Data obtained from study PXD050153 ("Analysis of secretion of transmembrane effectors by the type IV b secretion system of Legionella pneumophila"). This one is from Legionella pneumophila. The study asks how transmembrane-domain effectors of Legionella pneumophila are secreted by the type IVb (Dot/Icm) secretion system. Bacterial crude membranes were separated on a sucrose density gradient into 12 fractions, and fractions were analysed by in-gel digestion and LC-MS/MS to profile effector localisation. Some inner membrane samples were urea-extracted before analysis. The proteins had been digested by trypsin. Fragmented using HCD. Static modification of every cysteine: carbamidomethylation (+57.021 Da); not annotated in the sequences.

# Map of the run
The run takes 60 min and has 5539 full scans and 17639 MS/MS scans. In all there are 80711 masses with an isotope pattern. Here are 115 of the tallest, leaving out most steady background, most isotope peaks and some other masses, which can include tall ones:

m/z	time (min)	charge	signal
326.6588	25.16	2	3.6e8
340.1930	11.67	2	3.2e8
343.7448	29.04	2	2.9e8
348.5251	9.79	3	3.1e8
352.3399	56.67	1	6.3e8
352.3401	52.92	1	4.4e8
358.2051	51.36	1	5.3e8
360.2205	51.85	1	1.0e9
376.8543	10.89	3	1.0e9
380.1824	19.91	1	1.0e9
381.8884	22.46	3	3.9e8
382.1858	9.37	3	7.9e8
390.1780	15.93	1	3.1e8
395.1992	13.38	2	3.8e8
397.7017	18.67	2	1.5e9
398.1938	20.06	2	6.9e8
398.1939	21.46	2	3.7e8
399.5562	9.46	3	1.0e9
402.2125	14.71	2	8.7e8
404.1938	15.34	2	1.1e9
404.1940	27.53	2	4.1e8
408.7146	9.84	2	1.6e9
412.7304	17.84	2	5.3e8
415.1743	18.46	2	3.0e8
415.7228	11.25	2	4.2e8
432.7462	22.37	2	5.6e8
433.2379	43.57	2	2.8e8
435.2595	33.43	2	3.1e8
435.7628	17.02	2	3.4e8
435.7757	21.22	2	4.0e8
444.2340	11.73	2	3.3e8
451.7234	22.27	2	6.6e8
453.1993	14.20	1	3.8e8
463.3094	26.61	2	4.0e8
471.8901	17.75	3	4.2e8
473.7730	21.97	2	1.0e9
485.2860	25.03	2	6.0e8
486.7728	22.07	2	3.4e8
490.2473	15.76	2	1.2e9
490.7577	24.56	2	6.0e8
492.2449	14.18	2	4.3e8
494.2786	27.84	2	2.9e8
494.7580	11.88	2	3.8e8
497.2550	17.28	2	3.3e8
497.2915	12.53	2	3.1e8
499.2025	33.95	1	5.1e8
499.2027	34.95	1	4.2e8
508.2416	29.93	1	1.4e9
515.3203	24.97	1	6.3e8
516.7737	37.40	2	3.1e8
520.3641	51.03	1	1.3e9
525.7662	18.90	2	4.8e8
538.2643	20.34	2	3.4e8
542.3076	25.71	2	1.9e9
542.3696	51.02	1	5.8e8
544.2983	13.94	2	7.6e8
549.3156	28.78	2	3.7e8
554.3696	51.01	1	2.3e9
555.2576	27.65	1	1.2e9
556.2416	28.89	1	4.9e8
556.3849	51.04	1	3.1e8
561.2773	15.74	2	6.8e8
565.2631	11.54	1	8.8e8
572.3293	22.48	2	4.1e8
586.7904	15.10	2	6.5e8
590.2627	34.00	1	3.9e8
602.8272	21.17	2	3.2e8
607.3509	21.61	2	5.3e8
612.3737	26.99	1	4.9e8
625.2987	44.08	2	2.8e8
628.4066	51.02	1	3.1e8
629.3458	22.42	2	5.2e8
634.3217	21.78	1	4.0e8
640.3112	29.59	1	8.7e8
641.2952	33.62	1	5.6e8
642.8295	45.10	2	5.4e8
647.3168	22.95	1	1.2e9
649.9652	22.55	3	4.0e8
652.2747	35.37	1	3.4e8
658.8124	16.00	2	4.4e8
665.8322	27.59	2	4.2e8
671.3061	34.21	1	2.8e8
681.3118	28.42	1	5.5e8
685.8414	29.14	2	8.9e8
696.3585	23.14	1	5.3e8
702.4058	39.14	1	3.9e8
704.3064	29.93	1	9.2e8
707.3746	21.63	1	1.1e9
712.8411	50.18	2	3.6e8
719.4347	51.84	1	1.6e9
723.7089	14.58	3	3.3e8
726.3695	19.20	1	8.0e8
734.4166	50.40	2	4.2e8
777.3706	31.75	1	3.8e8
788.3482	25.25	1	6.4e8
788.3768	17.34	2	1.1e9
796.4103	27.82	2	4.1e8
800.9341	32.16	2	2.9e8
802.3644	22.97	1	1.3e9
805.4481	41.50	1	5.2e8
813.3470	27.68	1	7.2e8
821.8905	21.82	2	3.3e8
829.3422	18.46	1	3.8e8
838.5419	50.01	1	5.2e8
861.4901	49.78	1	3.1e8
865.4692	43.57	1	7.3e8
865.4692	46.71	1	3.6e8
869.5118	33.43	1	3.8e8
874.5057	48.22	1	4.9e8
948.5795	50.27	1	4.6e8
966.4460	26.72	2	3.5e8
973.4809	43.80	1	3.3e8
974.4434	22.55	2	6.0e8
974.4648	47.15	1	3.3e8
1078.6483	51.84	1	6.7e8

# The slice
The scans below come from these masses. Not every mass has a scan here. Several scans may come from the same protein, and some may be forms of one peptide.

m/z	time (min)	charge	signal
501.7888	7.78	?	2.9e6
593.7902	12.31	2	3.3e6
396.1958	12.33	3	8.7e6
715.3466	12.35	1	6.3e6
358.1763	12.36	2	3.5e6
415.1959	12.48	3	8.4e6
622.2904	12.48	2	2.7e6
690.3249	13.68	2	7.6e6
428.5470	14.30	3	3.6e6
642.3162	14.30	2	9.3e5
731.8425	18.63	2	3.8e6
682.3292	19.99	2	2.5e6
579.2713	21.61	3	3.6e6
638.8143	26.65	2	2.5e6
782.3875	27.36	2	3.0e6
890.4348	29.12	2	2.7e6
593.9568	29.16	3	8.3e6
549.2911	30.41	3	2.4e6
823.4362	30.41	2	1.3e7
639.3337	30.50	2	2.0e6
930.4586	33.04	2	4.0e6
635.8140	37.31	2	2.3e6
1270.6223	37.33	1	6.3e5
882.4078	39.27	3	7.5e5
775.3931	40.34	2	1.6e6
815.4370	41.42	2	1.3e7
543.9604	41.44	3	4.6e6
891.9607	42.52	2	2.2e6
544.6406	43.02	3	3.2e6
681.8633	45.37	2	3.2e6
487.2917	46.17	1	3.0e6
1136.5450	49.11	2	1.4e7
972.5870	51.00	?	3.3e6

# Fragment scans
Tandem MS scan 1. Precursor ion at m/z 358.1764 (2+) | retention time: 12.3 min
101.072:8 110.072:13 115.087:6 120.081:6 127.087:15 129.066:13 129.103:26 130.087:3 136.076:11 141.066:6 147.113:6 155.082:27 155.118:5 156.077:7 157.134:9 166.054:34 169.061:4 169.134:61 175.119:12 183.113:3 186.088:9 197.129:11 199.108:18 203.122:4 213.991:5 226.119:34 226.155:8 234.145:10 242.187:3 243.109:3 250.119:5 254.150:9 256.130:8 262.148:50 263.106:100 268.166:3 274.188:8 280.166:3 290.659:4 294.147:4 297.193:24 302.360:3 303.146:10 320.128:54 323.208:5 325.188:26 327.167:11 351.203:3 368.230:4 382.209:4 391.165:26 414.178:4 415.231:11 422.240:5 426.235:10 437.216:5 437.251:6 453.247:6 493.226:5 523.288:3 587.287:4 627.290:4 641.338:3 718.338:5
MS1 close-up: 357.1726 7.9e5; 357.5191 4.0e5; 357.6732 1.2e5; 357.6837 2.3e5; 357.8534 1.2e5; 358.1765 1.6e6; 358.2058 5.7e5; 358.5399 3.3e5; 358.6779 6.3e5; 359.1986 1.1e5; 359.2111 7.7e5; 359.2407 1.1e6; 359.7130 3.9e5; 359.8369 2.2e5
Possible peptides:
- AGPVAGPM[+15.9949]	0.99
From: C-type cytochrome (JBK99_13805, A0AAN5TC03)
Peak assignments: 166.05 [y1] | 263.11 [y2] | 320.13 [y3] | 391.17 [y4] | 587.29 [y6] | 129.07 [b2] | 226.12 [b3] | 325.19 [b4] | 453.25 [b6] | 199.11 [y2-CH4SO] | 256.13 [y3-CH4SO] | 327.17 [y4-CH4SO] | 426.24 [y5-CH4SO] | 523.29 [y6-CH4SO] | 101.07 [a2] | 297.19 [a4] | 254.15 [int(GPV)] | 268.17 [int(PVA)] | 422.24 [int(PVAGP)]

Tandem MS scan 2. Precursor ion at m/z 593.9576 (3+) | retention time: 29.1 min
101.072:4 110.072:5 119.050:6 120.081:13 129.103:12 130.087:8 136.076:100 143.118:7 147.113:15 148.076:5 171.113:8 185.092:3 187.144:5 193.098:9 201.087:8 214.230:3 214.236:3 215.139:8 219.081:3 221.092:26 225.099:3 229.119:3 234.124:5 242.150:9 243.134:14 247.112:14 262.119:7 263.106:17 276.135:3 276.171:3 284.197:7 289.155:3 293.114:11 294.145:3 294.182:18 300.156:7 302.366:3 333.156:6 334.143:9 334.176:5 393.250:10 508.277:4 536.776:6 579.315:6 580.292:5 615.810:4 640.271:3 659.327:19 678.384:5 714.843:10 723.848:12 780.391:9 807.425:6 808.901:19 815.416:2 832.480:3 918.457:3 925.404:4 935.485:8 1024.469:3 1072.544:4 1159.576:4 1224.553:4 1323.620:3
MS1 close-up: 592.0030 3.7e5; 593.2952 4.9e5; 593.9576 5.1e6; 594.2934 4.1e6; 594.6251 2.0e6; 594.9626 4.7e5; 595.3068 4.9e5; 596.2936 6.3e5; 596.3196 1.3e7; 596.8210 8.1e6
Possible peptides:
- YGLESASHQEVADVFK	0.99
From: C-type cytochrome (JBK99_13805, A0AAN5TC03)
Peak assignments: 147.11 [y1] | 294.18 [y2] | 393.25 [y3] | 508.28 [y4] | 579.32 [y5] | 678.38 [y6] | 807.43 [y7] | 935.49 [y8] | 1072.54 [y9] | 536.78 [y9^2] | 1159.58 [y10] | 580.29 [y10^2] | 615.81 [y11^2] | 659.33 [y12^2] | 723.85 [y13^2] | 780.39 [y14^2] | 808.90 [y15^2] | 221.09 [b2] | 334.18 [b3] | 129.10 [y1-H2O] | 130.09 [y1-NH3] | 276.17 [y2-H2O] | 918.46 [y8-NH3] | 714.84 [y13-H2O^2] | 193.10 [a2] | 143.12 [int(GL-CO)] | 171.11 [int(GL)] | 215.14 [int(LE-CO)] | 225.10 [int(SH)] | 229.12 [int(EV)] | 243.13 [int(LE)] | 300.16 [int(GLE)] | 101.07 [immonium Q] | 110.07 [immonium H] | 120.08 [immonium F] | 136.08 [immonium Y]

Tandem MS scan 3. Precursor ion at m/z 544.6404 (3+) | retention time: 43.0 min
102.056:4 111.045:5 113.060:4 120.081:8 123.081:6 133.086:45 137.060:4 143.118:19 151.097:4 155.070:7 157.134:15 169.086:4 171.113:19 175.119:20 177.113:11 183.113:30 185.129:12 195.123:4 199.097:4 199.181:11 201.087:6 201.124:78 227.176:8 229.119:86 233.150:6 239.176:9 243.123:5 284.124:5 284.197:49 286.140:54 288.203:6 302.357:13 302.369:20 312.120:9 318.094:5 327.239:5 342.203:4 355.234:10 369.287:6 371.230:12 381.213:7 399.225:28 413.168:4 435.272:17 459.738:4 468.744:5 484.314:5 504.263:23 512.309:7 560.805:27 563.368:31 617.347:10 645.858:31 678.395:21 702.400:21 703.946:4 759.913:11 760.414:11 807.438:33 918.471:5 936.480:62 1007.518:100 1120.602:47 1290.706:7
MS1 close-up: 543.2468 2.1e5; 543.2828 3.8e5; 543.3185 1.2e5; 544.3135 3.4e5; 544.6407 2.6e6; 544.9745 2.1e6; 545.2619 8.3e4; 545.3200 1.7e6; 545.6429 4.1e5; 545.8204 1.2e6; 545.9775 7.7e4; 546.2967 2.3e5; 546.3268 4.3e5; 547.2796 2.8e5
Possible peptides:
- IDLGLLAEEDKFIR	0.99
From: Type 4 adapter protein IcmW (icmW, Q5ZS31)
Peak assignments: 175.12 [y1] | 288.20 [y2] | 435.27 [y3] | 563.37 [y4] | 678.40 [y5] | 807.44 [y6] | 936.48 [y7] | 468.74 [y7^2] | 1007.52 [y8] | 504.26 [y8^2] | 1120.60 [y9] | 560.81 [y9^2] | 617.35 [y10^2] | 1290.71 [y11] | 645.86 [y11^2] | 702.40 [y12^2] | 759.91 [y13^2] | 229.12 [b2] | 342.20 [b3] | 399.23 [b4] | 512.31 [b5] | 918.47 [y7-H2O] | 459.74 [y7-H2O^2] | 381.21 [b4-H2O] | 201.12 [a2] | 371.23 [a4] | 484.31 [a5] | 143.12 [int(LG-CO)] | 157.13 [int(LA-CO)] | 171.11 [int(LG)] | 185.13 [int(LA)] | 199.18 [int(LL-CO)] | 201.09 [int(AE)] | 227.18 [int(LL)] | 284.20 [int(LGL)] | 286.14 [int(DLG)] | 355.23 [int(GLLA)] | 102.06 [immonium E] | 120.08 [immonium F] | 760.41 [y13^2 M+1]

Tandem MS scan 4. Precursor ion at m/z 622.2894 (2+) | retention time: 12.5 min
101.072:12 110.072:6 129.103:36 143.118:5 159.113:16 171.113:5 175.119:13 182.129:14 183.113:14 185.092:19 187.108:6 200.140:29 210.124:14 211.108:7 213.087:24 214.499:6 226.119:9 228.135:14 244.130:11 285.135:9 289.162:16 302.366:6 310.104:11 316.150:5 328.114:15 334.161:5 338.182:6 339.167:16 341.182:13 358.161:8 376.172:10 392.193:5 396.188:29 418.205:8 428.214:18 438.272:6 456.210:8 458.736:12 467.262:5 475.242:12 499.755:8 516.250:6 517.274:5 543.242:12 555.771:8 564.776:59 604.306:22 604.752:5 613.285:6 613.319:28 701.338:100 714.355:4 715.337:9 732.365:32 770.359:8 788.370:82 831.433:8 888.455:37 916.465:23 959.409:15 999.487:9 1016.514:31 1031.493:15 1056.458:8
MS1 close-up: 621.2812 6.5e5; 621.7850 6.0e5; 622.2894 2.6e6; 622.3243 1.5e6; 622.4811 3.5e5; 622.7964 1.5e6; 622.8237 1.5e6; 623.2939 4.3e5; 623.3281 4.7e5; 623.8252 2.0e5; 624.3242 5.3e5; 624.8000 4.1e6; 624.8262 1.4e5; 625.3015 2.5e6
Possible peptides:
- DPDKSPEWNR	0.99
From: C-type cytochrome (JBK99_13805, A0AAN5TC03)
Peak assignments: 175.12 [y1] | 289.16 [y2] | 475.24 [y3] | 701.34 [y5] | 788.37 [y6] | 916.47 [y7] | 458.74 [y7^2] | 1031.49 [y8] | 516.25 [y8^2] | 564.78 [y9^2] | 213.09 [b2] | 328.11 [b3] | 456.21 [b4] | 543.24 [b5] | 770.36 [y6-H2O] | 555.77 [y9-H2O^2] | 310.10 [b3-H2O] | 185.09 [a2] | 428.21 [a4] | 613.29 [parent-H2O^2] | 244.13 [int(DK)] | 341.18 [int(PDK)]

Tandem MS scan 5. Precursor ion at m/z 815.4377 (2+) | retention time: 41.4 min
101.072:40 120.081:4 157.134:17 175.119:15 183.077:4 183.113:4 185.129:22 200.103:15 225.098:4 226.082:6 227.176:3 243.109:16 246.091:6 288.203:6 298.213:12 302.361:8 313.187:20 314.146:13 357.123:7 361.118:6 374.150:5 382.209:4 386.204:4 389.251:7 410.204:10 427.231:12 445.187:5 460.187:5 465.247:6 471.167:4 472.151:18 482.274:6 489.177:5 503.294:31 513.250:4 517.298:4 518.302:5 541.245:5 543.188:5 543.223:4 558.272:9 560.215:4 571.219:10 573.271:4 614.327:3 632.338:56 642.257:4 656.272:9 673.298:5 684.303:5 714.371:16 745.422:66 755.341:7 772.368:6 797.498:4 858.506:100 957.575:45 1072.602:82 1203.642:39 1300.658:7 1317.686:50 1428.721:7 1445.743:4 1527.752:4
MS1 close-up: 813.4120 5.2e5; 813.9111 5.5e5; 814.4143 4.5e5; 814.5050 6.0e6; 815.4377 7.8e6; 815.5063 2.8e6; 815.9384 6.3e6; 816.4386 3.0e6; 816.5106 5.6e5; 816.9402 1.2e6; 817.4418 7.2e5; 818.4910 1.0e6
Possible peptides:
- IAQNMDVLIENTIR	0.99
From: C-type cytochrome (JBK99_13805, A0AAN5TC03)
Peak assignments: 175.12 [y1] | 288.20 [y2] | 389.25 [y3] | 503.29 [y4] | 632.34 [y5] | 745.42 [y6] | 858.51 [y7] | 957.58 [y8] | 1072.60 [y9] | 1203.64 [y10] | 1317.69 [y11] | 1445.74 [y12] | 185.13 [b2] | 313.19 [b3] | 427.23 [b4] | 558.27 [b5] | 673.30 [b6] | 772.37 [b7] | 614.33 [y5-H2O] | 1300.66 [y11-NH3] | 1428.72 [y12-NH3] | 714.37 [y12-H2O^2] | 410.20 [b4-NH3] | 541.25 [b5-NH3] | 656.27 [b6-NH3] | 755.34 [b7-NH3] | 157.13 [a2] | 200.10 [int(AQ)] | 227.18 [int(LI)] | 243.11 [int(QN)] | 246.09 [int(NM)] | 314.15 [int(AQN)] | 361.12 [int(NMD)] | 374.15 [int(QNM)] | 445.19 [int(AQNM)] | 460.19 [int(NMDV)] | 489.18 [int(QNMD)] | 101.07 [immonium Q]

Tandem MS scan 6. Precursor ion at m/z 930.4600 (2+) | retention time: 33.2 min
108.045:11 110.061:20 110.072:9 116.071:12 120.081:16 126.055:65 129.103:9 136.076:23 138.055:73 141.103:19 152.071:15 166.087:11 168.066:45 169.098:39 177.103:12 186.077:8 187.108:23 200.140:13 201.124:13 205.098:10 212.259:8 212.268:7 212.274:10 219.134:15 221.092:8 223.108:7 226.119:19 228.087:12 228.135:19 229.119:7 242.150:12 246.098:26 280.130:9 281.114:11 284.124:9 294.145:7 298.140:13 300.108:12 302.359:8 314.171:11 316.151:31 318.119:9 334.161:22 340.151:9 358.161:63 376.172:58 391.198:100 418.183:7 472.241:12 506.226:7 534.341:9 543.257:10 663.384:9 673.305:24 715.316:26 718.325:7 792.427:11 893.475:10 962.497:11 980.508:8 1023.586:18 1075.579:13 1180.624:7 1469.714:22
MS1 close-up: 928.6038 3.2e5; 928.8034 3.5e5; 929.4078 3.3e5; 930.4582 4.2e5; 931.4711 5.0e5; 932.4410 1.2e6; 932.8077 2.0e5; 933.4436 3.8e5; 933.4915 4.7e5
Possible peptides:
- VLIHAEETSLSSSDPAGF	0.99
From: Type 4 adapter protein IcmW (icmW, Q5ZS31)
Peak assignments: 166.09 [y1] | 223.11 [y2] | 294.15 [y3] | 391.20 [y4] | 506.23 [y5] | 534.34 [b5] | 663.38 [b6] | 792.43 [b7] | 893.48 [b8] | 980.51 [b9] | 1180.62 [b11] | 1469.71 [b14] | 205.10 [y2-H2O] | 962.50 [b9-H2O] | 1075.58 [b10-H2O] | 226.12 [int(PAG)] | 284.12 [int(DPA)] | 110.07 [immonium H] | 120.08 [immonium F]

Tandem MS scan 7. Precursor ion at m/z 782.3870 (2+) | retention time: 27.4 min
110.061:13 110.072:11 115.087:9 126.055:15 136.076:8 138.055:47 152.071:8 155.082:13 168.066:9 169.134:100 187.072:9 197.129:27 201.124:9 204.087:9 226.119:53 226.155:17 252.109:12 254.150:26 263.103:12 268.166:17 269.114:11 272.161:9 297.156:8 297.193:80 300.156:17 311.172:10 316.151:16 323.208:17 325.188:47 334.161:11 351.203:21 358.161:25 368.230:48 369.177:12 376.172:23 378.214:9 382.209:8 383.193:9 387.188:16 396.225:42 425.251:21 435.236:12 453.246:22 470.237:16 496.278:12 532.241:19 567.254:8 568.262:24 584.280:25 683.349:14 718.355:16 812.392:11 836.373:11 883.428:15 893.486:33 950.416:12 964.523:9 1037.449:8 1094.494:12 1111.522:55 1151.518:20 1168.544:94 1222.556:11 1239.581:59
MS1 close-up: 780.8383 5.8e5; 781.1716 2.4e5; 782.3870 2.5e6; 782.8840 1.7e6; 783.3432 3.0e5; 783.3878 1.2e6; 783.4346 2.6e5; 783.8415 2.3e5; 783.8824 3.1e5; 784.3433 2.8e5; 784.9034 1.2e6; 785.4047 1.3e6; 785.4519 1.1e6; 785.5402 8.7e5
Relative to scan 1, the neutral mass is about 848.42 Da heavier. Recurring here: scan 1's b3, b4 and b6. Moved by the same mass: scan 1's y2 to 1111.52 (y10 here), y3 to 1168.54 (y11 here), y4 to 1239.58 (y12 here).
Possible peptides:
- AGPVAGPMAEVNHNSL	0.99
From: C-type cytochrome (JBK99_13805, A0AAN5TC03)
Peak assignments: 470.24 [y4] | 584.28 [y5] | 683.35 [y6] | 812.39 [y7] | 883.43 [y8] | 1111.52 [y10] | 1168.54 [y11] | 1239.58 [y12] | 718.36 [y14^2] | 226.12 [b3] | 325.19 [b4] | 396.23 [b5] | 453.25 [b6] | 201.12 [y2-H2O] | 316.15 [y3-NH3] | 567.25 [y5-NH3] | 1094.49 [y10-NH3] | 1151.52 [y11-NH3] | 1222.56 [y12-NH3] | 378.21 [b5-H2O] | 435.24 [b6-H2O] | 297.19 [a4] | 368.23 [a5] | 425.25 [a6] | 155.08 [int(GP)] | 169.13 [int(PV-CO)] | 197.13 [int(PV)] | 252.11 [int(NH)] | 254.15 [int(GPV)] | 268.17 [int(PVA)] | 300.16 [int(AEV)] | 110.07 [immonium H]

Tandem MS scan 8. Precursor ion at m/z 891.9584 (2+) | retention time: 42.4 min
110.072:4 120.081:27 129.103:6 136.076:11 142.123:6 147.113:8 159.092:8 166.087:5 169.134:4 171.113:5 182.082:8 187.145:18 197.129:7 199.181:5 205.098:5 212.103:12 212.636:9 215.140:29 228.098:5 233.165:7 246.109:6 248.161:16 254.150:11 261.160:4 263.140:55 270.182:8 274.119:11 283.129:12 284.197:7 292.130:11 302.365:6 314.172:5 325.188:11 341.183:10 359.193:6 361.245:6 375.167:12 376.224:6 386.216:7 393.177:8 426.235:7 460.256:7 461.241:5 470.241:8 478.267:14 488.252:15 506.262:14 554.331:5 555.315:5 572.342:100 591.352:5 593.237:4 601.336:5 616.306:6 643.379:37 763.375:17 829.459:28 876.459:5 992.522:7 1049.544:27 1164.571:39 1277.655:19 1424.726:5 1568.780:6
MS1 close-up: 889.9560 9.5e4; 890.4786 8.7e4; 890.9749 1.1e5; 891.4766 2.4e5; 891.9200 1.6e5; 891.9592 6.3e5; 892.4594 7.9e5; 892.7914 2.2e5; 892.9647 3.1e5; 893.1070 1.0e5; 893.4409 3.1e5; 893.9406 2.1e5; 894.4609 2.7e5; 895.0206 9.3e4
Possible peptides:
- LTGSFIDGYWAPNITK	0.99
From: C-type cytochrome (JBK99_13805, A0AAN5TC03)
Peak assignments: 147.11 [y1] | 248.16 [y2] | 361.25 [y3] | 572.34 [y5] | 643.38 [y6] | 829.46 [y7] | 992.52 [y8] | 1049.54 [y9] | 1164.57 [y10] | 1277.66 [y11] | 1424.73 [y12] | 1568.78 [y14] | 215.14 [b2] | 359.19 [b4] | 506.26 [b5] | 129.10 [y1-H2O] | 554.33 [y5-H2O] | 555.32 [y5-NH3] | 197.13 [b2-H2O] | 254.15 [b3-H2O] | 341.18 [b4-H2O] | 488.25 [b5-H2O] | 601.34 [b6-H2O] | 187.15 [a2] | 478.27 [a5] | 212.10 [int(PN)] | 228.10 [int(TGS-H2O)] | 233.17 [int(FI-CO)] | 246.11 [int(TGS)] | 261.16 [int(FI)] | 274.12 [int(GSF-H2O)] | 292.13 [int(GSF)] | 325.19 [int(PNI)] | 393.18 [int(TGSF)] | 426.24 [int(PNIT)] | 120.08 [immonium F] | 136.08 [immonium Y] | 159.09 [immonium W]

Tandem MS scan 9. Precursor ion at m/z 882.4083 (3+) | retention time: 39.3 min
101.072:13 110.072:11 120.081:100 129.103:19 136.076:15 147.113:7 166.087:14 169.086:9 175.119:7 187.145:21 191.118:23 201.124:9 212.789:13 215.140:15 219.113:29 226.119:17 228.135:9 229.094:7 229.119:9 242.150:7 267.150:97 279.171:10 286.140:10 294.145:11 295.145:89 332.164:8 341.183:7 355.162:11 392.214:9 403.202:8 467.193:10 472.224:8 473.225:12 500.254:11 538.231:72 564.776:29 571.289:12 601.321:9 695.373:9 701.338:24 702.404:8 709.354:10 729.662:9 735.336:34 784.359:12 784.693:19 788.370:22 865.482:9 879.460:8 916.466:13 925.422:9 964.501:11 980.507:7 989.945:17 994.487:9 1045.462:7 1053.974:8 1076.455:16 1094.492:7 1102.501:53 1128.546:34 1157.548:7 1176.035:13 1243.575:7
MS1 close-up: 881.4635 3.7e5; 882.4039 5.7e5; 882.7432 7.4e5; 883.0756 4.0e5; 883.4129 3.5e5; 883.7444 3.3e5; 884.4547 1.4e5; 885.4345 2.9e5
Compared with scan 4, the neutral mass is about 1401.64 Da heavier. Recurring here: scan 4's y1, y5, y6, y7 and y9^2.
Possible peptides:
- FFFPQENSIEYDPDKSPEWNR	0.99
From: C-type cytochrome (JBK99_13805, A0AAN5TC03)
Peak assignments: 175.12 [y1] | 701.34 [y5] | 788.37 [y6] | 916.47 [y7] | 1128.55 [y9] | 564.78 [y9^2] | 1243.58 [y10] | 925.42 [y15^2] | 989.95 [y16^2] | 1053.97 [y17^2] | 1102.50 [y18^2] | 735.34 [y18^3] | 1176.04 [y19^2] | 784.36 [y19^3] | 295.15 [b2] | 1045.46 [y17-NH3^2] | 267.15 [a2] | 201.12 [int(SI)] | 226.12 [int(PQ)] | 341.18 [int(PDK)] | 355.16 [int(PQE)] | 101.07 [immonium Q] | 120.08 [immonium F] | 136.08 [immonium Y] | 784.69 [y19^3 M+1]

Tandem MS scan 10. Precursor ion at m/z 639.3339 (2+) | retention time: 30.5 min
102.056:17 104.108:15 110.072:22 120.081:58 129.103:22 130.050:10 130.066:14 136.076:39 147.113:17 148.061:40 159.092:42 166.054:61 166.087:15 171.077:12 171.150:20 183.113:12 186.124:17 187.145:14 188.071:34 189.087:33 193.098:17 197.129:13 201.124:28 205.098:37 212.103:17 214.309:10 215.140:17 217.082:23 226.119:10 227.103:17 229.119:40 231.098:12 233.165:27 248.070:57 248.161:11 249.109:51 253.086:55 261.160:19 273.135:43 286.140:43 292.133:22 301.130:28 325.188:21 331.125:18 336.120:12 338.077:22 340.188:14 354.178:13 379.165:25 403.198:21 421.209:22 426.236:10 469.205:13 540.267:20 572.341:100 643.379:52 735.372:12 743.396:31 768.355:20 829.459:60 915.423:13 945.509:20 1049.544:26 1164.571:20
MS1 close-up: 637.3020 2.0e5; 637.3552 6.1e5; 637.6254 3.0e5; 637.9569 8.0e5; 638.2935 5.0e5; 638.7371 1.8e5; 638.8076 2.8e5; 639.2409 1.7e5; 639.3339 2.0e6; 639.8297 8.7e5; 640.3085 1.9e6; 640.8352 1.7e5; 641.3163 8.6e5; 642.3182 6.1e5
Against scan 8, this peptide measures about 505.25 Da lighter. Shared peaks include scan 8's y1, y2, y5, y6, y7, y9 and y10.
Possible peptides:
- IDGYWAPNITK	0.99
From: C-type cytochrome (JBK99_13805, A0AAN5TC03)
Peak assignments: 147.11 [y1] | 248.16 [y2] | 572.34 [y5] | 643.38 [y6] | 829.46 [y7] | 1049.54 [y9] | 1164.57 [y10] | 229.12 [b2] | 286.14 [b3] | 129.10 [y1-H2O] | 201.12 [a2] | 325.19 [int(PNI)] | 336.12 [int(DGY)] | 426.24 [int(PNIT)] | 136.08 [immonium Y] | 159.09 [immonium W]

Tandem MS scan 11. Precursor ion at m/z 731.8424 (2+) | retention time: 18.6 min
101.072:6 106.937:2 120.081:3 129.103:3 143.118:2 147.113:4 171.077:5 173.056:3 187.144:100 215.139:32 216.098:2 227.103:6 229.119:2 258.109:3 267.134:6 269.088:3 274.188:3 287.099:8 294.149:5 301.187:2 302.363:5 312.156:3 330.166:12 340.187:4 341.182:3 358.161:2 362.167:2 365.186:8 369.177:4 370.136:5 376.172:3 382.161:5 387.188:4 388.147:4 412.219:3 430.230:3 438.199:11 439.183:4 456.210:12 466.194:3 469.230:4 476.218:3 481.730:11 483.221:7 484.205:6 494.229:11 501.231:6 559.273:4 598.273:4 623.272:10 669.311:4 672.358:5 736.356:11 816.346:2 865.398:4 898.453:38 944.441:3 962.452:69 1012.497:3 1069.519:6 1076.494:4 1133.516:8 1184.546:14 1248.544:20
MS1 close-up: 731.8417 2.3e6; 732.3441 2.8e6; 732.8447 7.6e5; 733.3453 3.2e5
Possible peptides:
- TLDGNPELEEAM[+15.9949]K	0.99
From: Type 4 adapter protein IcmW (icmW, Q5ZS31)
Peak assignments: 147.11 [y1] | 294.15 [y2] | 365.19 [y3] | 494.23 [y4] | 623.27 [y5] | 736.36 [y6] | 865.40 [y7] | 962.45 [y8] | 481.73 [y8^2] | 1076.49 [y9] | 1133.52 [y10] | 1248.54 [y11] | 215.14 [b2] | 330.17 [b3] | 387.19 [b4] | 501.23 [b5] | 129.10 [y1-H2O] | 301.19 [y3-CH4SO] | 430.23 [y4-CH4SO] | 476.22 [y4-H2O] | 559.27 [y5-CH4SO] | 672.36 [y6-CH4SO] | 898.45 [y8-CH4SO] | 944.44 [y8-H2O] | 1012.50 [y9-CH4SO] | 1069.52 [y10-CH4SO] | 1184.55 [y11-CH4SO] | 312.16 [b3-H2O] | 369.18 [b4-H2O] | 483.22 [b5-H2O] | 484.21 [b5-NH3] | 187.14 [a2] | 173.06 [int(DG)] | 227.10 [int(PE)] | 229.12 [int(LD)] | 287.10 [int(DGN)] | 340.19 [int(PEL)] | 469.23 [int(PELE)] | 598.27 [int(PELEE)] | 669.31 [int(PELEEA)]

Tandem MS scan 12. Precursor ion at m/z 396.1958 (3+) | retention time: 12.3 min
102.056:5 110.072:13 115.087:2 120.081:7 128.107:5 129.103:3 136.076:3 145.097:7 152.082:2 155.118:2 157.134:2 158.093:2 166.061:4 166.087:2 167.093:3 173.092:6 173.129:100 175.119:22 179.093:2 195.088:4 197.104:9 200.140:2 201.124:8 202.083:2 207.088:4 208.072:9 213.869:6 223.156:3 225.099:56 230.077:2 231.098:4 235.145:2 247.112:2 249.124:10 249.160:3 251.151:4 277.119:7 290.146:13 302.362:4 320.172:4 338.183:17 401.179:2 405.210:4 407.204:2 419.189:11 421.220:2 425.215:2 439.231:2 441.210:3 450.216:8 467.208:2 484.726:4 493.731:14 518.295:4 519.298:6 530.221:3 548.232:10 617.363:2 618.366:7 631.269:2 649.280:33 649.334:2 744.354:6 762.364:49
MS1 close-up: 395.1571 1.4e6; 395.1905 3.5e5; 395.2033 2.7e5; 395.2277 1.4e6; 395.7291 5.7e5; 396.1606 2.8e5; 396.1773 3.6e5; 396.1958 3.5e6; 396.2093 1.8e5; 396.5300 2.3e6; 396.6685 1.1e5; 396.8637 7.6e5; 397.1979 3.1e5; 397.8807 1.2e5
Possible peptides:
- SLSHLTEEDR	0.99
From: C-type cytochrome (JBK99_13805, A0AAN5TC03)
Peak assignments: 175.12 [y1] | 290.15 [y2] | 419.19 [y3] | 548.23 [y4] | 649.28 [y5] | 762.36 [y6] | 450.22 [y7^2] | 493.73 [y8^2] | 201.12 [b2] | 425.22 [b4] | 158.09 [y1-NH3] | 401.18 [y3-H2O] | 530.22 [y4-H2O] | 631.27 [y5-H2O] | 744.35 [y6-H2O] | 441.21 [y7-H2O^2] | 484.73 [y8-H2O^2] | 407.20 [b4-H2O] | 173.13 [a2] | 197.10 [int(SH-CO)] | 207.09 [int(SH-H2O)] | 223.16 [int(HL-CO)] | 225.10 [int(SH)] | 231.10 [int(TE)] | 251.15 [int(HL)] | 320.17 [int(LSH-H2O)] | 338.18 [int(LSH)] | 439.23 [int(SHLT)] | 102.06 [immonium E] | 110.07 [immonium H]

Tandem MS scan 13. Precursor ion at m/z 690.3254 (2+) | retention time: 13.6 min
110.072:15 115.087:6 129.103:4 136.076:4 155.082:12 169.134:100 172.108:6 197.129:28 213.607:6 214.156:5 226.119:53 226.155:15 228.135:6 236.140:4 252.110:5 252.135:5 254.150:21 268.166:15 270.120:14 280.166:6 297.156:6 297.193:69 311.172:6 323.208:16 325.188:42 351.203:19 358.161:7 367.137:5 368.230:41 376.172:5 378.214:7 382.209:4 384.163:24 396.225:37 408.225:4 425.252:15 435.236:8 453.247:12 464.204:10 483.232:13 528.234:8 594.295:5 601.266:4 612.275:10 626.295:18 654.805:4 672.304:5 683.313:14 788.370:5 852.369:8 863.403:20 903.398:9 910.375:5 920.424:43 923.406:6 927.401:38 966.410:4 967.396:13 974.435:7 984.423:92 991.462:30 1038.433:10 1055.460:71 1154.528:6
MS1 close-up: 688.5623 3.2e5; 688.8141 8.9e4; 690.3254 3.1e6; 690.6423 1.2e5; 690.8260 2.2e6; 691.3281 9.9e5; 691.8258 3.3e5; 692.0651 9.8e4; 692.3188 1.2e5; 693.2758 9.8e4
Relative to scan 1, this peptide measures about 664.30 Da heavier. The peaks in common include scan 1's b3, b4 and b6. Moved by the same mass: that scan's y2 to 927.40 (y8 here), y3 to 984.42 (y9 here), y4 to 1055.46 (y10 here).
Possible peptides:
- AGPVAGPM[+15.9949]AEVNHN	0.99
From: C-type cytochrome (JBK99_13805, A0AAN5TC03)
Peak assignments: 270.12 [y2] | 384.16 [y3] | 483.23 [y4] | 612.28 [y5] | 683.31 [y6] | 927.40 [y8] | 464.20 [y8^2] | 984.42 [y9] | 1055.46 [y10] | 528.23 [y10^2] | 1154.53 [y11] | 626.30 [y12^2] | 654.81 [y13^2] | 226.12 [b3] | 325.19 [b4] | 396.23 [b5] | 453.25 [b6] | 252.11 [y2-H2O] | 367.14 [y3-NH3] | 863.40 [y8-CH4SO] | 910.38 [y8-NH3] | 920.42 [y9-CH4SO] | 966.41 [y9-H2O] | 967.40 [y9-NH3] | 991.46 [y10-CH4SO] | 1038.43 [y10-NH3] | 594.30 [y12-CH4SO^2] | 378.21 [b5-H2O] | 435.24 [b6-H2O] | 297.19 [a4] | 368.23 [a5] | 425.25 [a6] | 155.08 [int(GP)] | 169.13 [int(PV-CO)] | 197.13 [int(PV)] | 228.14 [int(VAG)] | 254.15 [int(GPV)] | 268.17 [int(PVA)] | 110.07 [immonium H]

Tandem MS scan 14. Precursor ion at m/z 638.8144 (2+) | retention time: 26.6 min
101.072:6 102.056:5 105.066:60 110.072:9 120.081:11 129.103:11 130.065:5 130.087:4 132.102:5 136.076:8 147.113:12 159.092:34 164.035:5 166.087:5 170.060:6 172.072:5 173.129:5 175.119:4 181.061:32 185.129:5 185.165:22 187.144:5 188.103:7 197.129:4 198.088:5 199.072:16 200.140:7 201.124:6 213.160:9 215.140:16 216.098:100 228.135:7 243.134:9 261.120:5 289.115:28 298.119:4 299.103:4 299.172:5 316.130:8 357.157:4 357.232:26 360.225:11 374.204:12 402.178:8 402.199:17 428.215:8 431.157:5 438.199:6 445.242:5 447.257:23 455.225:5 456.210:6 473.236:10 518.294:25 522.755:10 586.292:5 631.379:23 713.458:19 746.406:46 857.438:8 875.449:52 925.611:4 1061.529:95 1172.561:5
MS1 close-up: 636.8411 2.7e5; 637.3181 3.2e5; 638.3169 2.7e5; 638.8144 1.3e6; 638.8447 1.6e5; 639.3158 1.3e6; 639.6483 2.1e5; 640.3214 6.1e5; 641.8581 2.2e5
Possible peptides:
- SQWQ[+0.9840]DLASGGVK	0.99
From: C-type cytochrome (JBK99_13805, A0AAN5TC03)
Peak assignments: 147.11 [y1] | 360.23 [y4] | 447.26 [y5] | 518.29 [y6] | 631.38 [y7] | 746.41 [y8] | 875.45 [y9] | 1061.53 [y10] | 216.10 [b2] | 402.18 [b3] | 129.10 [y1-H2O] | 130.09 [y1-NH3] | 857.44 [y9-H2O] | 522.76 [y10-NH3^2] | 1172.56 [y11-NH3] | 586.29 [y11-H2O^2] | 198.09 [b2-H2O] | 199.07 [b2-NH3] | 188.10 [a2] | 185.13 [int(LA)] | 316.13 [int(WQ[+0.9840])] | 431.16 [int(WQ[+0.9840]D)] | 101.07 [immonium Q] | 159.09 [immonium W]

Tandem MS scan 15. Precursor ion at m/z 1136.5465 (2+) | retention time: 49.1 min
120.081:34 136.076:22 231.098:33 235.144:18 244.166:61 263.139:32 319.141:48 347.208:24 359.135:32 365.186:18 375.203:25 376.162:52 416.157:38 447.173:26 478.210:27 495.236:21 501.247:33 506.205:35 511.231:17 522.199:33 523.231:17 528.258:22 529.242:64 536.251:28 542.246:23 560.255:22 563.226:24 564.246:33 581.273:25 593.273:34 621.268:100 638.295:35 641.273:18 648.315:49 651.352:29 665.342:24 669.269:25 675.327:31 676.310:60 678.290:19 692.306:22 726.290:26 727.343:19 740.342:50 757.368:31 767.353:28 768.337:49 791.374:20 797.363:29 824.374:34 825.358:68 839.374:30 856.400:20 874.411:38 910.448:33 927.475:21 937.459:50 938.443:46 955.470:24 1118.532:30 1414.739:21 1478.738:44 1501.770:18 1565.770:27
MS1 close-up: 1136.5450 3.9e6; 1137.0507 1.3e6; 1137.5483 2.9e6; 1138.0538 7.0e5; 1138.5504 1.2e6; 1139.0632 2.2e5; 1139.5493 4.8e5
Possible peptides:
- TETDLFSPVEQIM[+15.9949]NPFYPK	0.90
From: C-type cytochrome (JBK99_13805, A0AAN5TC03)
Peak assignments: 244.17 [y2] | 651.35 [y5] | 1478.74 [y12] | 1565.77 [y13] | 231.10 [b2] | 447.17 [b4] | 560.26 [b5] | 1414.74 [y12-CH4SO] | 1501.77 [y13-CH4SO] | 542.25 [b5-H2O] | 120.08 [immonium F] | 136.08 [immonium Y]

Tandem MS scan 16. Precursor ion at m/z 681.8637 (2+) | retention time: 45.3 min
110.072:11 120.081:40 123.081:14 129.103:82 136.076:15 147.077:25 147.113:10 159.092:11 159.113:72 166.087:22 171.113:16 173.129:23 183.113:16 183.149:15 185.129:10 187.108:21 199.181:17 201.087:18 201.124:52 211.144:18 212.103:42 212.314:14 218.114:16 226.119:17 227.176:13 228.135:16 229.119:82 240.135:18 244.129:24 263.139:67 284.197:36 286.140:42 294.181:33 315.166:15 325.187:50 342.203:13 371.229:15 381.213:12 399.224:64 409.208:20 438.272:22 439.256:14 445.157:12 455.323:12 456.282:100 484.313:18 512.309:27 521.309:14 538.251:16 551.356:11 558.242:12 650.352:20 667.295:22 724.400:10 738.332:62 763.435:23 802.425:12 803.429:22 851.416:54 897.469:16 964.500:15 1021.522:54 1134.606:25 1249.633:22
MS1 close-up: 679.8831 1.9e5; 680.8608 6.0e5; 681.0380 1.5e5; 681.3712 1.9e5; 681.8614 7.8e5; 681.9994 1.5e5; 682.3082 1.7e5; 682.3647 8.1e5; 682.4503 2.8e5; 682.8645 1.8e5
Relative to scan 3, the neutral mass is about 269.19 Da lighter. Recurring here: that scan's b2, b3, b4 and b5. Shifted by that mass: scan 3's y3 to 166.09 (y1 here), y4 to 294.18 (y2 here), y5 to 409.21 (y3 here), y6 to 538.25 (y4 here), y7 to 667.30 (y5 here).
Possible peptides:
- IDLGLLAEEDKF	0.99
From: Type 4 adapter protein IcmW (icmW, Q5ZS31)
Peak assignments: 166.09 [y1] | 294.18 [y2] | 409.21 [y3] | 538.25 [y4] | 667.30 [y5] | 738.33 [y6] | 851.42 [y7] | 964.50 [y8] | 1021.52 [y9] | 1134.61 [y10] | 1249.63 [y11] | 229.12 [b2] | 342.20 [b3] | 399.22 [b4] | 512.31 [b5] | 381.21 [b4-H2O] | 201.12 [a2] | 371.23 [a4] | 484.31 [a5] | 284.20 [int(LGL)] | 286.14 [int(DLG)] | 445.16 [int(AEED)] | 120.08 [immonium F]

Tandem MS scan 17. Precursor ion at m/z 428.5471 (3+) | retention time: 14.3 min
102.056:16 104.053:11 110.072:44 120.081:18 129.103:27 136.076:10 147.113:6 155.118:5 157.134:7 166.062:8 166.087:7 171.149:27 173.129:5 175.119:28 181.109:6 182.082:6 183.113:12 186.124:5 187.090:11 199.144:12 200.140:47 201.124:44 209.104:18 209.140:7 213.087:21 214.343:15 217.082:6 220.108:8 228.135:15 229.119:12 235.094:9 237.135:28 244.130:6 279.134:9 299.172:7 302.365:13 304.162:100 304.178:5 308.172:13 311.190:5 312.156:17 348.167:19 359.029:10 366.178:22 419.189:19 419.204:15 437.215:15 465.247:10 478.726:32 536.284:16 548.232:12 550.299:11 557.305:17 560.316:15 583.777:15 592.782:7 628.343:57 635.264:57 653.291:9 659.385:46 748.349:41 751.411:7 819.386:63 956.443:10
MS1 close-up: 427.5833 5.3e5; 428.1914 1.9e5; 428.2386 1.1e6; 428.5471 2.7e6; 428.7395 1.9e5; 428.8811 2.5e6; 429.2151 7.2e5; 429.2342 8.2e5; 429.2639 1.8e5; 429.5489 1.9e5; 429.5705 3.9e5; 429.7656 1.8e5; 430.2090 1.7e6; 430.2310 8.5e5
Possible peptides:
- VEVHALSEDER	0.99
From: Chemiosmotic efflux system protein A-like protein (ceaA, Q8RNQ8)
Peak assignments: 175.12 [y1] | 304.16 [y2] | 419.19 [y3] | 548.23 [y4] | 635.26 [y5] | 748.35 [y6] | 819.39 [y7] | 956.44 [y8] | 478.73 [y8^2] | 592.78 [y10^2] | 229.12 [b2] | 465.25 [b4] | 536.28 [b5] | 583.78 [y10-H2O^2] | 201.12 [a2] | 181.11 [int(HA-CO)] | 209.10 [int(HA)] | 209.14 [int(VH-CO)] | 217.08 [int(SE)] | 237.14 [int(VH)] | 308.17 [int(VHA)] | 348.17 [int(EVH-H2O)] | 366.18 [int(EVH)] | 437.22 [int(EVHA)] | 102.06 [immonium E] | 110.07 [immonium H]

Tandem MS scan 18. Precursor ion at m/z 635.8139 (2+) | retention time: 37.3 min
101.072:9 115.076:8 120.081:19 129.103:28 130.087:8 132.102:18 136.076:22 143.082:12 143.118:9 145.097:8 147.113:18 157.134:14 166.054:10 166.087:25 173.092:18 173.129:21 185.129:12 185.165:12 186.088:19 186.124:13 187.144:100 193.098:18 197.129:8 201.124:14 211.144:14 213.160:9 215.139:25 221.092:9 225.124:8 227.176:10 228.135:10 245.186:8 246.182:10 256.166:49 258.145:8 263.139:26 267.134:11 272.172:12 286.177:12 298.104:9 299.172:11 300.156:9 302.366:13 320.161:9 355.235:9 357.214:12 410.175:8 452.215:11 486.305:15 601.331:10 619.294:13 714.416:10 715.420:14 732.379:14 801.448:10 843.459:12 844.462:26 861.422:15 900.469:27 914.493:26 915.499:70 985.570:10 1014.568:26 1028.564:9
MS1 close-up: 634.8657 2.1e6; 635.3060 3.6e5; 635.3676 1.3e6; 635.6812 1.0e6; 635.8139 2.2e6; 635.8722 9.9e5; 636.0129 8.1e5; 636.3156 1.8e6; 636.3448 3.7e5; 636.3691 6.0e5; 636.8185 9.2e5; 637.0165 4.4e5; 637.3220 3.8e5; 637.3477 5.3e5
Possible peptides:
- [-17.0265]-QLGQELDDIEK	0.90
From: Type 4 adapter protein IcmW (icmW, Q5ZS31)
Peak assignments: 147.11 [y1] | 619.29 [y5] | 732.38 [y6] | 861.42 [y7] | 225.12 [b2] | 129.10 [y1-H2O] | 130.09 [y1-NH3] | 258.15 [y2-H2O] | 197.13 [a2] | 101.07 [immonium Q]

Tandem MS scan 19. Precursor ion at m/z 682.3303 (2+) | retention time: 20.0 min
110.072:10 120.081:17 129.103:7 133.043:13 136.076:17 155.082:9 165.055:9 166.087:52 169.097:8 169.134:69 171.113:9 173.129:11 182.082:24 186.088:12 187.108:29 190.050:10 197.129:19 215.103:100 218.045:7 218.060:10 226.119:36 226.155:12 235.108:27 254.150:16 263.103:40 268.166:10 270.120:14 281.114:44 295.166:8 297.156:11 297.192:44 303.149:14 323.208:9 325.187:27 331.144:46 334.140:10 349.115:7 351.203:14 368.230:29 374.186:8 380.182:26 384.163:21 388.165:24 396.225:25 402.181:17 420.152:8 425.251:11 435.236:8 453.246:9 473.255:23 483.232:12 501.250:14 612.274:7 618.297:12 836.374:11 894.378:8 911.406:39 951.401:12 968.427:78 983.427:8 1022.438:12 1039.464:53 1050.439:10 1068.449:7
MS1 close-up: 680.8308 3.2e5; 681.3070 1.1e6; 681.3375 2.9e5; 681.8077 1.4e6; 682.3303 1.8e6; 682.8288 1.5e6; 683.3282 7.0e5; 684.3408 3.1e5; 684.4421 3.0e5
Against scan 13, the neutral mass is about 15.99 Da lighter. Shared peaks include that scan's b3, b4, b5, b6, y2, y3, y4 and y5. Moved by the same mass, divided by the ion's charge: scan 13's y8 to 911.41, y9 to 968.43, y10 to 1039.46, y12^2 to 618.30.
Possible peptides:
- AGPVAGPMAEVNHN	0.99
From: C-type cytochrome (JBK99_13805, A0AAN5TC03)
Peak assignments: 270.12 [y2] | 384.16 [y3] | 483.23 [y4] | 612.27 [y5] | 911.41 [y8] | 968.43 [y9] | 1039.46 [y10] | 618.30 [y12^2] | 226.12 [b3] | 325.19 [b4] | 396.23 [b5] | 453.25 [b6] | 894.38 [y8-NH3] | 951.40 [y9-NH3] | 1022.44 [y10-NH3] | 435.24 [b6-H2O] | 297.19 [a4] | 368.23 [a5] | 425.25 [a6] | 254.15 [int(GPV)] | 268.17 [int(PVA)] | 110.07 [immonium H]

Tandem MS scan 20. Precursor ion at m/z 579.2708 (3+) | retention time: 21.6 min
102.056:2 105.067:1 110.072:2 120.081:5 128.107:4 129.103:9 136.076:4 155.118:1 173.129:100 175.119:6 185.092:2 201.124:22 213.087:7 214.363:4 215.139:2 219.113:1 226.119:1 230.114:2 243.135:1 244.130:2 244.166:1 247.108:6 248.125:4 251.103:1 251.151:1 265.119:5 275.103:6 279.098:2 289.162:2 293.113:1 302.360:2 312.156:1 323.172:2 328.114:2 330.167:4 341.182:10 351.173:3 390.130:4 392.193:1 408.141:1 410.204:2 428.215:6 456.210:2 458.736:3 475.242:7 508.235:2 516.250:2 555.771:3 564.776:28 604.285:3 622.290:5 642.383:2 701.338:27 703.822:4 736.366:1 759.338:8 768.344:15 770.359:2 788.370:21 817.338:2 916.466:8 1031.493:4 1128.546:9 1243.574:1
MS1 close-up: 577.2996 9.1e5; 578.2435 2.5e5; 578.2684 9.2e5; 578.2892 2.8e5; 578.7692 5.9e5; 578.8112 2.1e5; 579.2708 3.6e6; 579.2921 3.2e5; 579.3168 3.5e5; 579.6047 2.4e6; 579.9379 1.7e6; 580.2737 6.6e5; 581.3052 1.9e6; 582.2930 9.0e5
Against scan 4, this peptide measures about 492.23 Da heavier. Recurring here: scan 4's y3, y5, y6, y7, y7^2, y8, y8^2 and y9^2.
Possible peptides:
- SIEYDPDKSPEWNR	0.99
From: C-type cytochrome (JBK99_13805, A0AAN5TC03)
Peak assignments: 175.12 [y1] | 289.16 [y2] | 475.24 [y3] | 604.29 [y4] | 701.34 [y5] | 351.17 [y5^2] | 788.37 [y6] | 916.47 [y7] | 458.74 [y7^2] | 1031.49 [y8] | 516.25 [y8^2] | 1128.55 [y9] | 564.78 [y9^2] | 1243.57 [y10] | 622.29 [y10^2] | 703.82 [y11^2] | 768.34 [y12^2] | 201.12 [b2] | 330.17 [b3] | 770.36 [y6-H2O] | 555.77 [y9-H2O^2] | 759.34 [y12-H2O^2] | 312.16 [b3-H2O] | 173.13 [a2] | 185.09 [int(SP)] | 213.09 [int(DP)] | 215.14 [int(IE-CO)] | 243.14 [int(IE)] | 244.13 [int(DK)] | 251.10 [int(YD-CO)] | 265.12 [int(EY-CO)] | 275.10 [int(EY-H2O)] | 279.10 [int(YD)] | 293.11 [int(EY)] | 328.11 [int(DPD)] | 341.18 [int(PDK)] | 390.13 [int(EYD-H2O)] | 408.14 [int(EYD)] | 428.22 [int(PDKS)] | 456.21 [int(DPDK)] | 102.06 [immonium E] | 136.08 [immonium Y]

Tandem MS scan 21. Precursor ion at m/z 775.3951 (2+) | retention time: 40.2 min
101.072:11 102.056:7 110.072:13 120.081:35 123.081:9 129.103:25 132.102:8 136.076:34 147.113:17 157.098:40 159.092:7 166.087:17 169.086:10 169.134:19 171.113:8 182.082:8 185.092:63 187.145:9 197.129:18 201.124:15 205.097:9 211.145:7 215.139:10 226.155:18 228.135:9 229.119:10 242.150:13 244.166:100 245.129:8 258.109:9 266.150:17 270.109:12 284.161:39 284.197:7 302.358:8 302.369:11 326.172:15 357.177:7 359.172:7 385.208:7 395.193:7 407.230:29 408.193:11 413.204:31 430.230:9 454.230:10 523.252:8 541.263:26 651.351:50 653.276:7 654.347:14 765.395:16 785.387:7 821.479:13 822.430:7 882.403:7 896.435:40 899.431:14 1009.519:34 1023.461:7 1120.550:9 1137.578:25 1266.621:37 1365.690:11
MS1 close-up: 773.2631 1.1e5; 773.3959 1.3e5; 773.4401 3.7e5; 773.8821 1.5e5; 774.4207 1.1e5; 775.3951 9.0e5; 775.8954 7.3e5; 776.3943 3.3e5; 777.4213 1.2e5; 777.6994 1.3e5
Possible peptides:
- SPVEQIMNPFYPK	0.99
From: C-type cytochrome (JBK99_13805, A0AAN5TC03)
Peak assignments: 147.11 [y1] | 244.17 [y2] | 407.23 [y3] | 651.35 [y5] | 765.40 [y6] | 896.44 [y7] | 1009.52 [y8] | 1137.58 [y9] | 1266.62 [y10] | 1365.69 [y11] | 185.09 [b2] | 284.16 [b3] | 413.20 [b4] | 541.26 [b5] | 654.35 [b6] | 785.39 [b7] | 899.43 [b8] | 129.10 [y1-H2O] | 226.16 [y2-H2O] | 1120.55 [y9-NH3] | 266.15 [b3-H2O] | 395.19 [b4-H2O] | 523.25 [b5-H2O] | 882.40 [b8-NH3] | 157.10 [a2] | 385.21 [a4] | 169.13 [int(PV-CO)] | 197.13 [int(PV)] | 201.12 [int(VE-CO)] | 229.12 [int(VE)] | 242.15 [int(QI)] | 245.13 [int(PF)] | 258.11 [int(EQ)] | 326.17 [int(PVE)] | 357.18 [int(VEQ)] | 359.17 [int(NPF)] | 408.19 [int(PFY)] | 454.23 [int(PVEQ)] | 101.07 [immonium Q] | 102.06 [immonium E] | 120.08 [immonium F] | 136.08 [immonium Y]

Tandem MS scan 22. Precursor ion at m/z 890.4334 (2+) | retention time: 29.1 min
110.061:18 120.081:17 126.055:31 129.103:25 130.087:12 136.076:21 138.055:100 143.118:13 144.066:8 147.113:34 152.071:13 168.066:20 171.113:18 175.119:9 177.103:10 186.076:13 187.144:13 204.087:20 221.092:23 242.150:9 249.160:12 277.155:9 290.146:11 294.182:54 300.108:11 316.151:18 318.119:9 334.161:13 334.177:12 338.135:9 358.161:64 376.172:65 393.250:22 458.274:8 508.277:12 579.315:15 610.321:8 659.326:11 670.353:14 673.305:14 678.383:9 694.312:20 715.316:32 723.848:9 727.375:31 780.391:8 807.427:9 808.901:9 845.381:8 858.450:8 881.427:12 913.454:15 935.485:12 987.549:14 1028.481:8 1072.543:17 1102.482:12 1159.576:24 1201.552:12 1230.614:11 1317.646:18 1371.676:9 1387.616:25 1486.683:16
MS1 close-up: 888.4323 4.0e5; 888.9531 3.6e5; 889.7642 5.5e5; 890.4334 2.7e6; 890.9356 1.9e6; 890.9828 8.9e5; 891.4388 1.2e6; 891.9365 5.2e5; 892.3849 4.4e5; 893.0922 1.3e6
Same neutral mass as scan 2, in a different charge state and at about the same time. Shared peaks include scan 2's y7, y8, y9, y10, y12^2, y13^2, y14^2 and y15^2.
Possible peptides:
- YGLESASHQEVADVFK	0.99
From: C-type cytochrome (JBK99_13805, A0AAN5TC03)
Peak assignments: 147.11 [y1] | 294.18 [y2] | 393.25 [y3] | 508.28 [y4] | 579.32 [y5] | 678.38 [y6] | 807.43 [y7] | 935.49 [y8] | 1072.54 [y9] | 1159.58 [y10] | 1230.61 [y11] | 1317.65 [y12] | 659.33 [y12^2] | 723.85 [y13^2] | 780.39 [y14^2] | 808.90 [y15^2] | 221.09 [b2] | 334.18 [b3] | 845.38 [b8] | 1102.48 [b10] | 1201.55 [b11] | 1387.62 [b13] | 694.31 [b13^2] | 1486.68 [b14] | 129.10 [y1-H2O] | 130.09 [y1-NH3] | 277.16 [y2-NH3] | 881.43 [parent-H2O^2] | 143.12 [int(GL-CO)] | 171.11 [int(GL)] | 120.08 [immonium F] | 136.08 [immonium Y]

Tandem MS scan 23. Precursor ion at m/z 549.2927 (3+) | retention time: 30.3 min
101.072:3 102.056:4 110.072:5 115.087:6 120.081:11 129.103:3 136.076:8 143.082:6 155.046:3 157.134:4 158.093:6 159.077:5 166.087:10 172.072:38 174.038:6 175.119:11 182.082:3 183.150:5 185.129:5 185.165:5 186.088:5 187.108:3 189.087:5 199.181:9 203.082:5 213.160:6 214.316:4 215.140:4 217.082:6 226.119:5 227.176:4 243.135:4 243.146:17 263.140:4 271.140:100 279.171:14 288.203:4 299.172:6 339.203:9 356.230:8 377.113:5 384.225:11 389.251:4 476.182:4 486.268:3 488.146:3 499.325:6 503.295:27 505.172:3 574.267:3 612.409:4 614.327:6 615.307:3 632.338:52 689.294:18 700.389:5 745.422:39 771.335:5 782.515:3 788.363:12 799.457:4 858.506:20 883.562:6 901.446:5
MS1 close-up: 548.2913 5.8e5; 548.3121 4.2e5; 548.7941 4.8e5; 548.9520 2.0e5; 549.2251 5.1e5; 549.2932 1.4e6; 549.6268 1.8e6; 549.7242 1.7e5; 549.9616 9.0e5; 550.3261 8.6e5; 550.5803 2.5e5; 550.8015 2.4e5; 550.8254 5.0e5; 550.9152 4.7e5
Relative to scan 5, this peptide measures about 16.00 Da heavier. The peaks in common include that scan's b2, y1, y2, y3, y4, y5, y6 and y7. Moved by the same mass: scan 5's b5 to 574.27, b6 to 689.29, b7 to 788.36.
Possible peptides:
- IAQNM[+15.9949]DVLIENTIR	0.99
From: C-type cytochrome (JBK99_13805, A0AAN5TC03)
Peak assignments: 175.12 [y1] | 288.20 [y2] | 389.25 [y3] | 503.30 [y4] | 632.34 [y5] | 745.42 [y6] | 858.51 [y7] | 185.13 [b2] | 574.27 [b5] | 689.29 [b6] | 788.36 [b7] | 901.45 [b8] | 158.09 [y1-NH3] | 486.27 [y4-NH3] | 243.15 [y4-H2O^2] | 614.33 [y5-H2O] | 615.31 [y5-NH3] | 771.34 [b7-NH3] | 157.13 [a2] | 377.11 [int(NM[+15.9949]D)] | 476.18 [int(NM[+15.9949]DV)] | 505.17 [int(QNM[+15.9949]D)] | 101.07 [immonium Q] | 102.06 [immonium E]

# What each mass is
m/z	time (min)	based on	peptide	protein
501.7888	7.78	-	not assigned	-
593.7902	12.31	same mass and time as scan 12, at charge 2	SLSHLTEEDR	C-type cytochrome (A0AAN5TC03)
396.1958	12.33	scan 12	SLSHLTEEDR	C-type cytochrome (A0AAN5TC03)
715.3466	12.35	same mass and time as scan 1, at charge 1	AGPVAGPM[+15.9949]	C-type cytochrome (A0AAN5TC03)
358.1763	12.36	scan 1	AGPVAGPM[+15.9949]	C-type cytochrome (A0AAN5TC03)
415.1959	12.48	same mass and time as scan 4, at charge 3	DPDKSPEWNR	C-type cytochrome (A0AAN5TC03)
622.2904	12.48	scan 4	DPDKSPEWNR	C-type cytochrome (A0AAN5TC03)
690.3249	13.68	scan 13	AGPVAGPM[+15.9949]AEVNHN	C-type cytochrome (A0AAN5TC03)
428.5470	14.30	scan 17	VEVHALSEDER	ceaA
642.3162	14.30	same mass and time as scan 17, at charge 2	VEVHALSEDER	ceaA
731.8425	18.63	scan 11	TLDGNPELEEAM[+15.9949]K	icmW
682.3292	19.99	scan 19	AGPVAGPMAEVNHN	C-type cytochrome (A0AAN5TC03)
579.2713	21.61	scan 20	SIEYDPDKSPEWNR	C-type cytochrome (A0AAN5TC03)
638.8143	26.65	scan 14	SQWQ[+0.9840]DLASGGVK	C-type cytochrome (A0AAN5TC03)
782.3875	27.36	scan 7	AGPVAGPMAEVNHNSL	C-type cytochrome (A0AAN5TC03)
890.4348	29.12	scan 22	YGLESASHQEVADVFK	C-type cytochrome (A0AAN5TC03)
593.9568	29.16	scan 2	YGLESASHQEVADVFK	C-type cytochrome (A0AAN5TC03)
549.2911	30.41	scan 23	IAQNM[+15.9949]DVLIENTIR	C-type cytochrome (A0AAN5TC03)
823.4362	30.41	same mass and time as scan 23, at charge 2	IAQNM[+15.9949]DVLIENTIR	C-type cytochrome (A0AAN5TC03)
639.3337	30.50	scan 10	IDGYWAPNITK	C-type cytochrome (A0AAN5TC03)
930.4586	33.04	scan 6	VLIHAEETSLSSSDPAGF	icmW
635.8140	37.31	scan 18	[-17.0265]-QLGQELDDIEK	icmW
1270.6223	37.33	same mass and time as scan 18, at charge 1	[-17.0265]-QLGQELDDIEK	icmW
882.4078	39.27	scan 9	FFFPQENSIEYDPDKSPEWNR	C-type cytochrome (A0AAN5TC03)
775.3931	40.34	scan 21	SPVEQIMNPFYPK	C-type cytochrome (A0AAN5TC03)
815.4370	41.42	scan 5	IAQNMDVLIENTIR	C-type cytochrome (A0AAN5TC03)
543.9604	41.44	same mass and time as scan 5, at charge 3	IAQNMDVLIENTIR	C-type cytochrome (A0AAN5TC03)
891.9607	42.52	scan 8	LTGSFIDGYWAPNITK	C-type cytochrome (A0AAN5TC03)
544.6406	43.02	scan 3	IDLGLLAEEDKFIR	icmW
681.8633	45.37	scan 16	IDLGLLAEEDKF	icmW
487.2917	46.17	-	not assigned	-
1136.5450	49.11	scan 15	TETDLFSPVEQIM[+15.9949]NPFYPK	C-type cytochrome (A0AAN5TC03)
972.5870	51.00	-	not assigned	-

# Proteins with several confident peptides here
- Scans 1, 2, 4, 5, 7, 8, 9, 10, 12, 13, 14, 15, 19, 20, 21, 22 and 23: 14 peptides of C-type cytochrome (JBK99_13805, A0AAN5TC03). These scans cover residues 50-68, 215-235, 265-296, 304-327, 437-448 and 486-499 of its 537 residues.
- Scans 3, 6, 11, 16 and 18: 5 peptides of Type 4 adapter protein IcmW (icmW, Q5ZS31). These scans cover residues 35-72 and 100-117 of its 151 residues.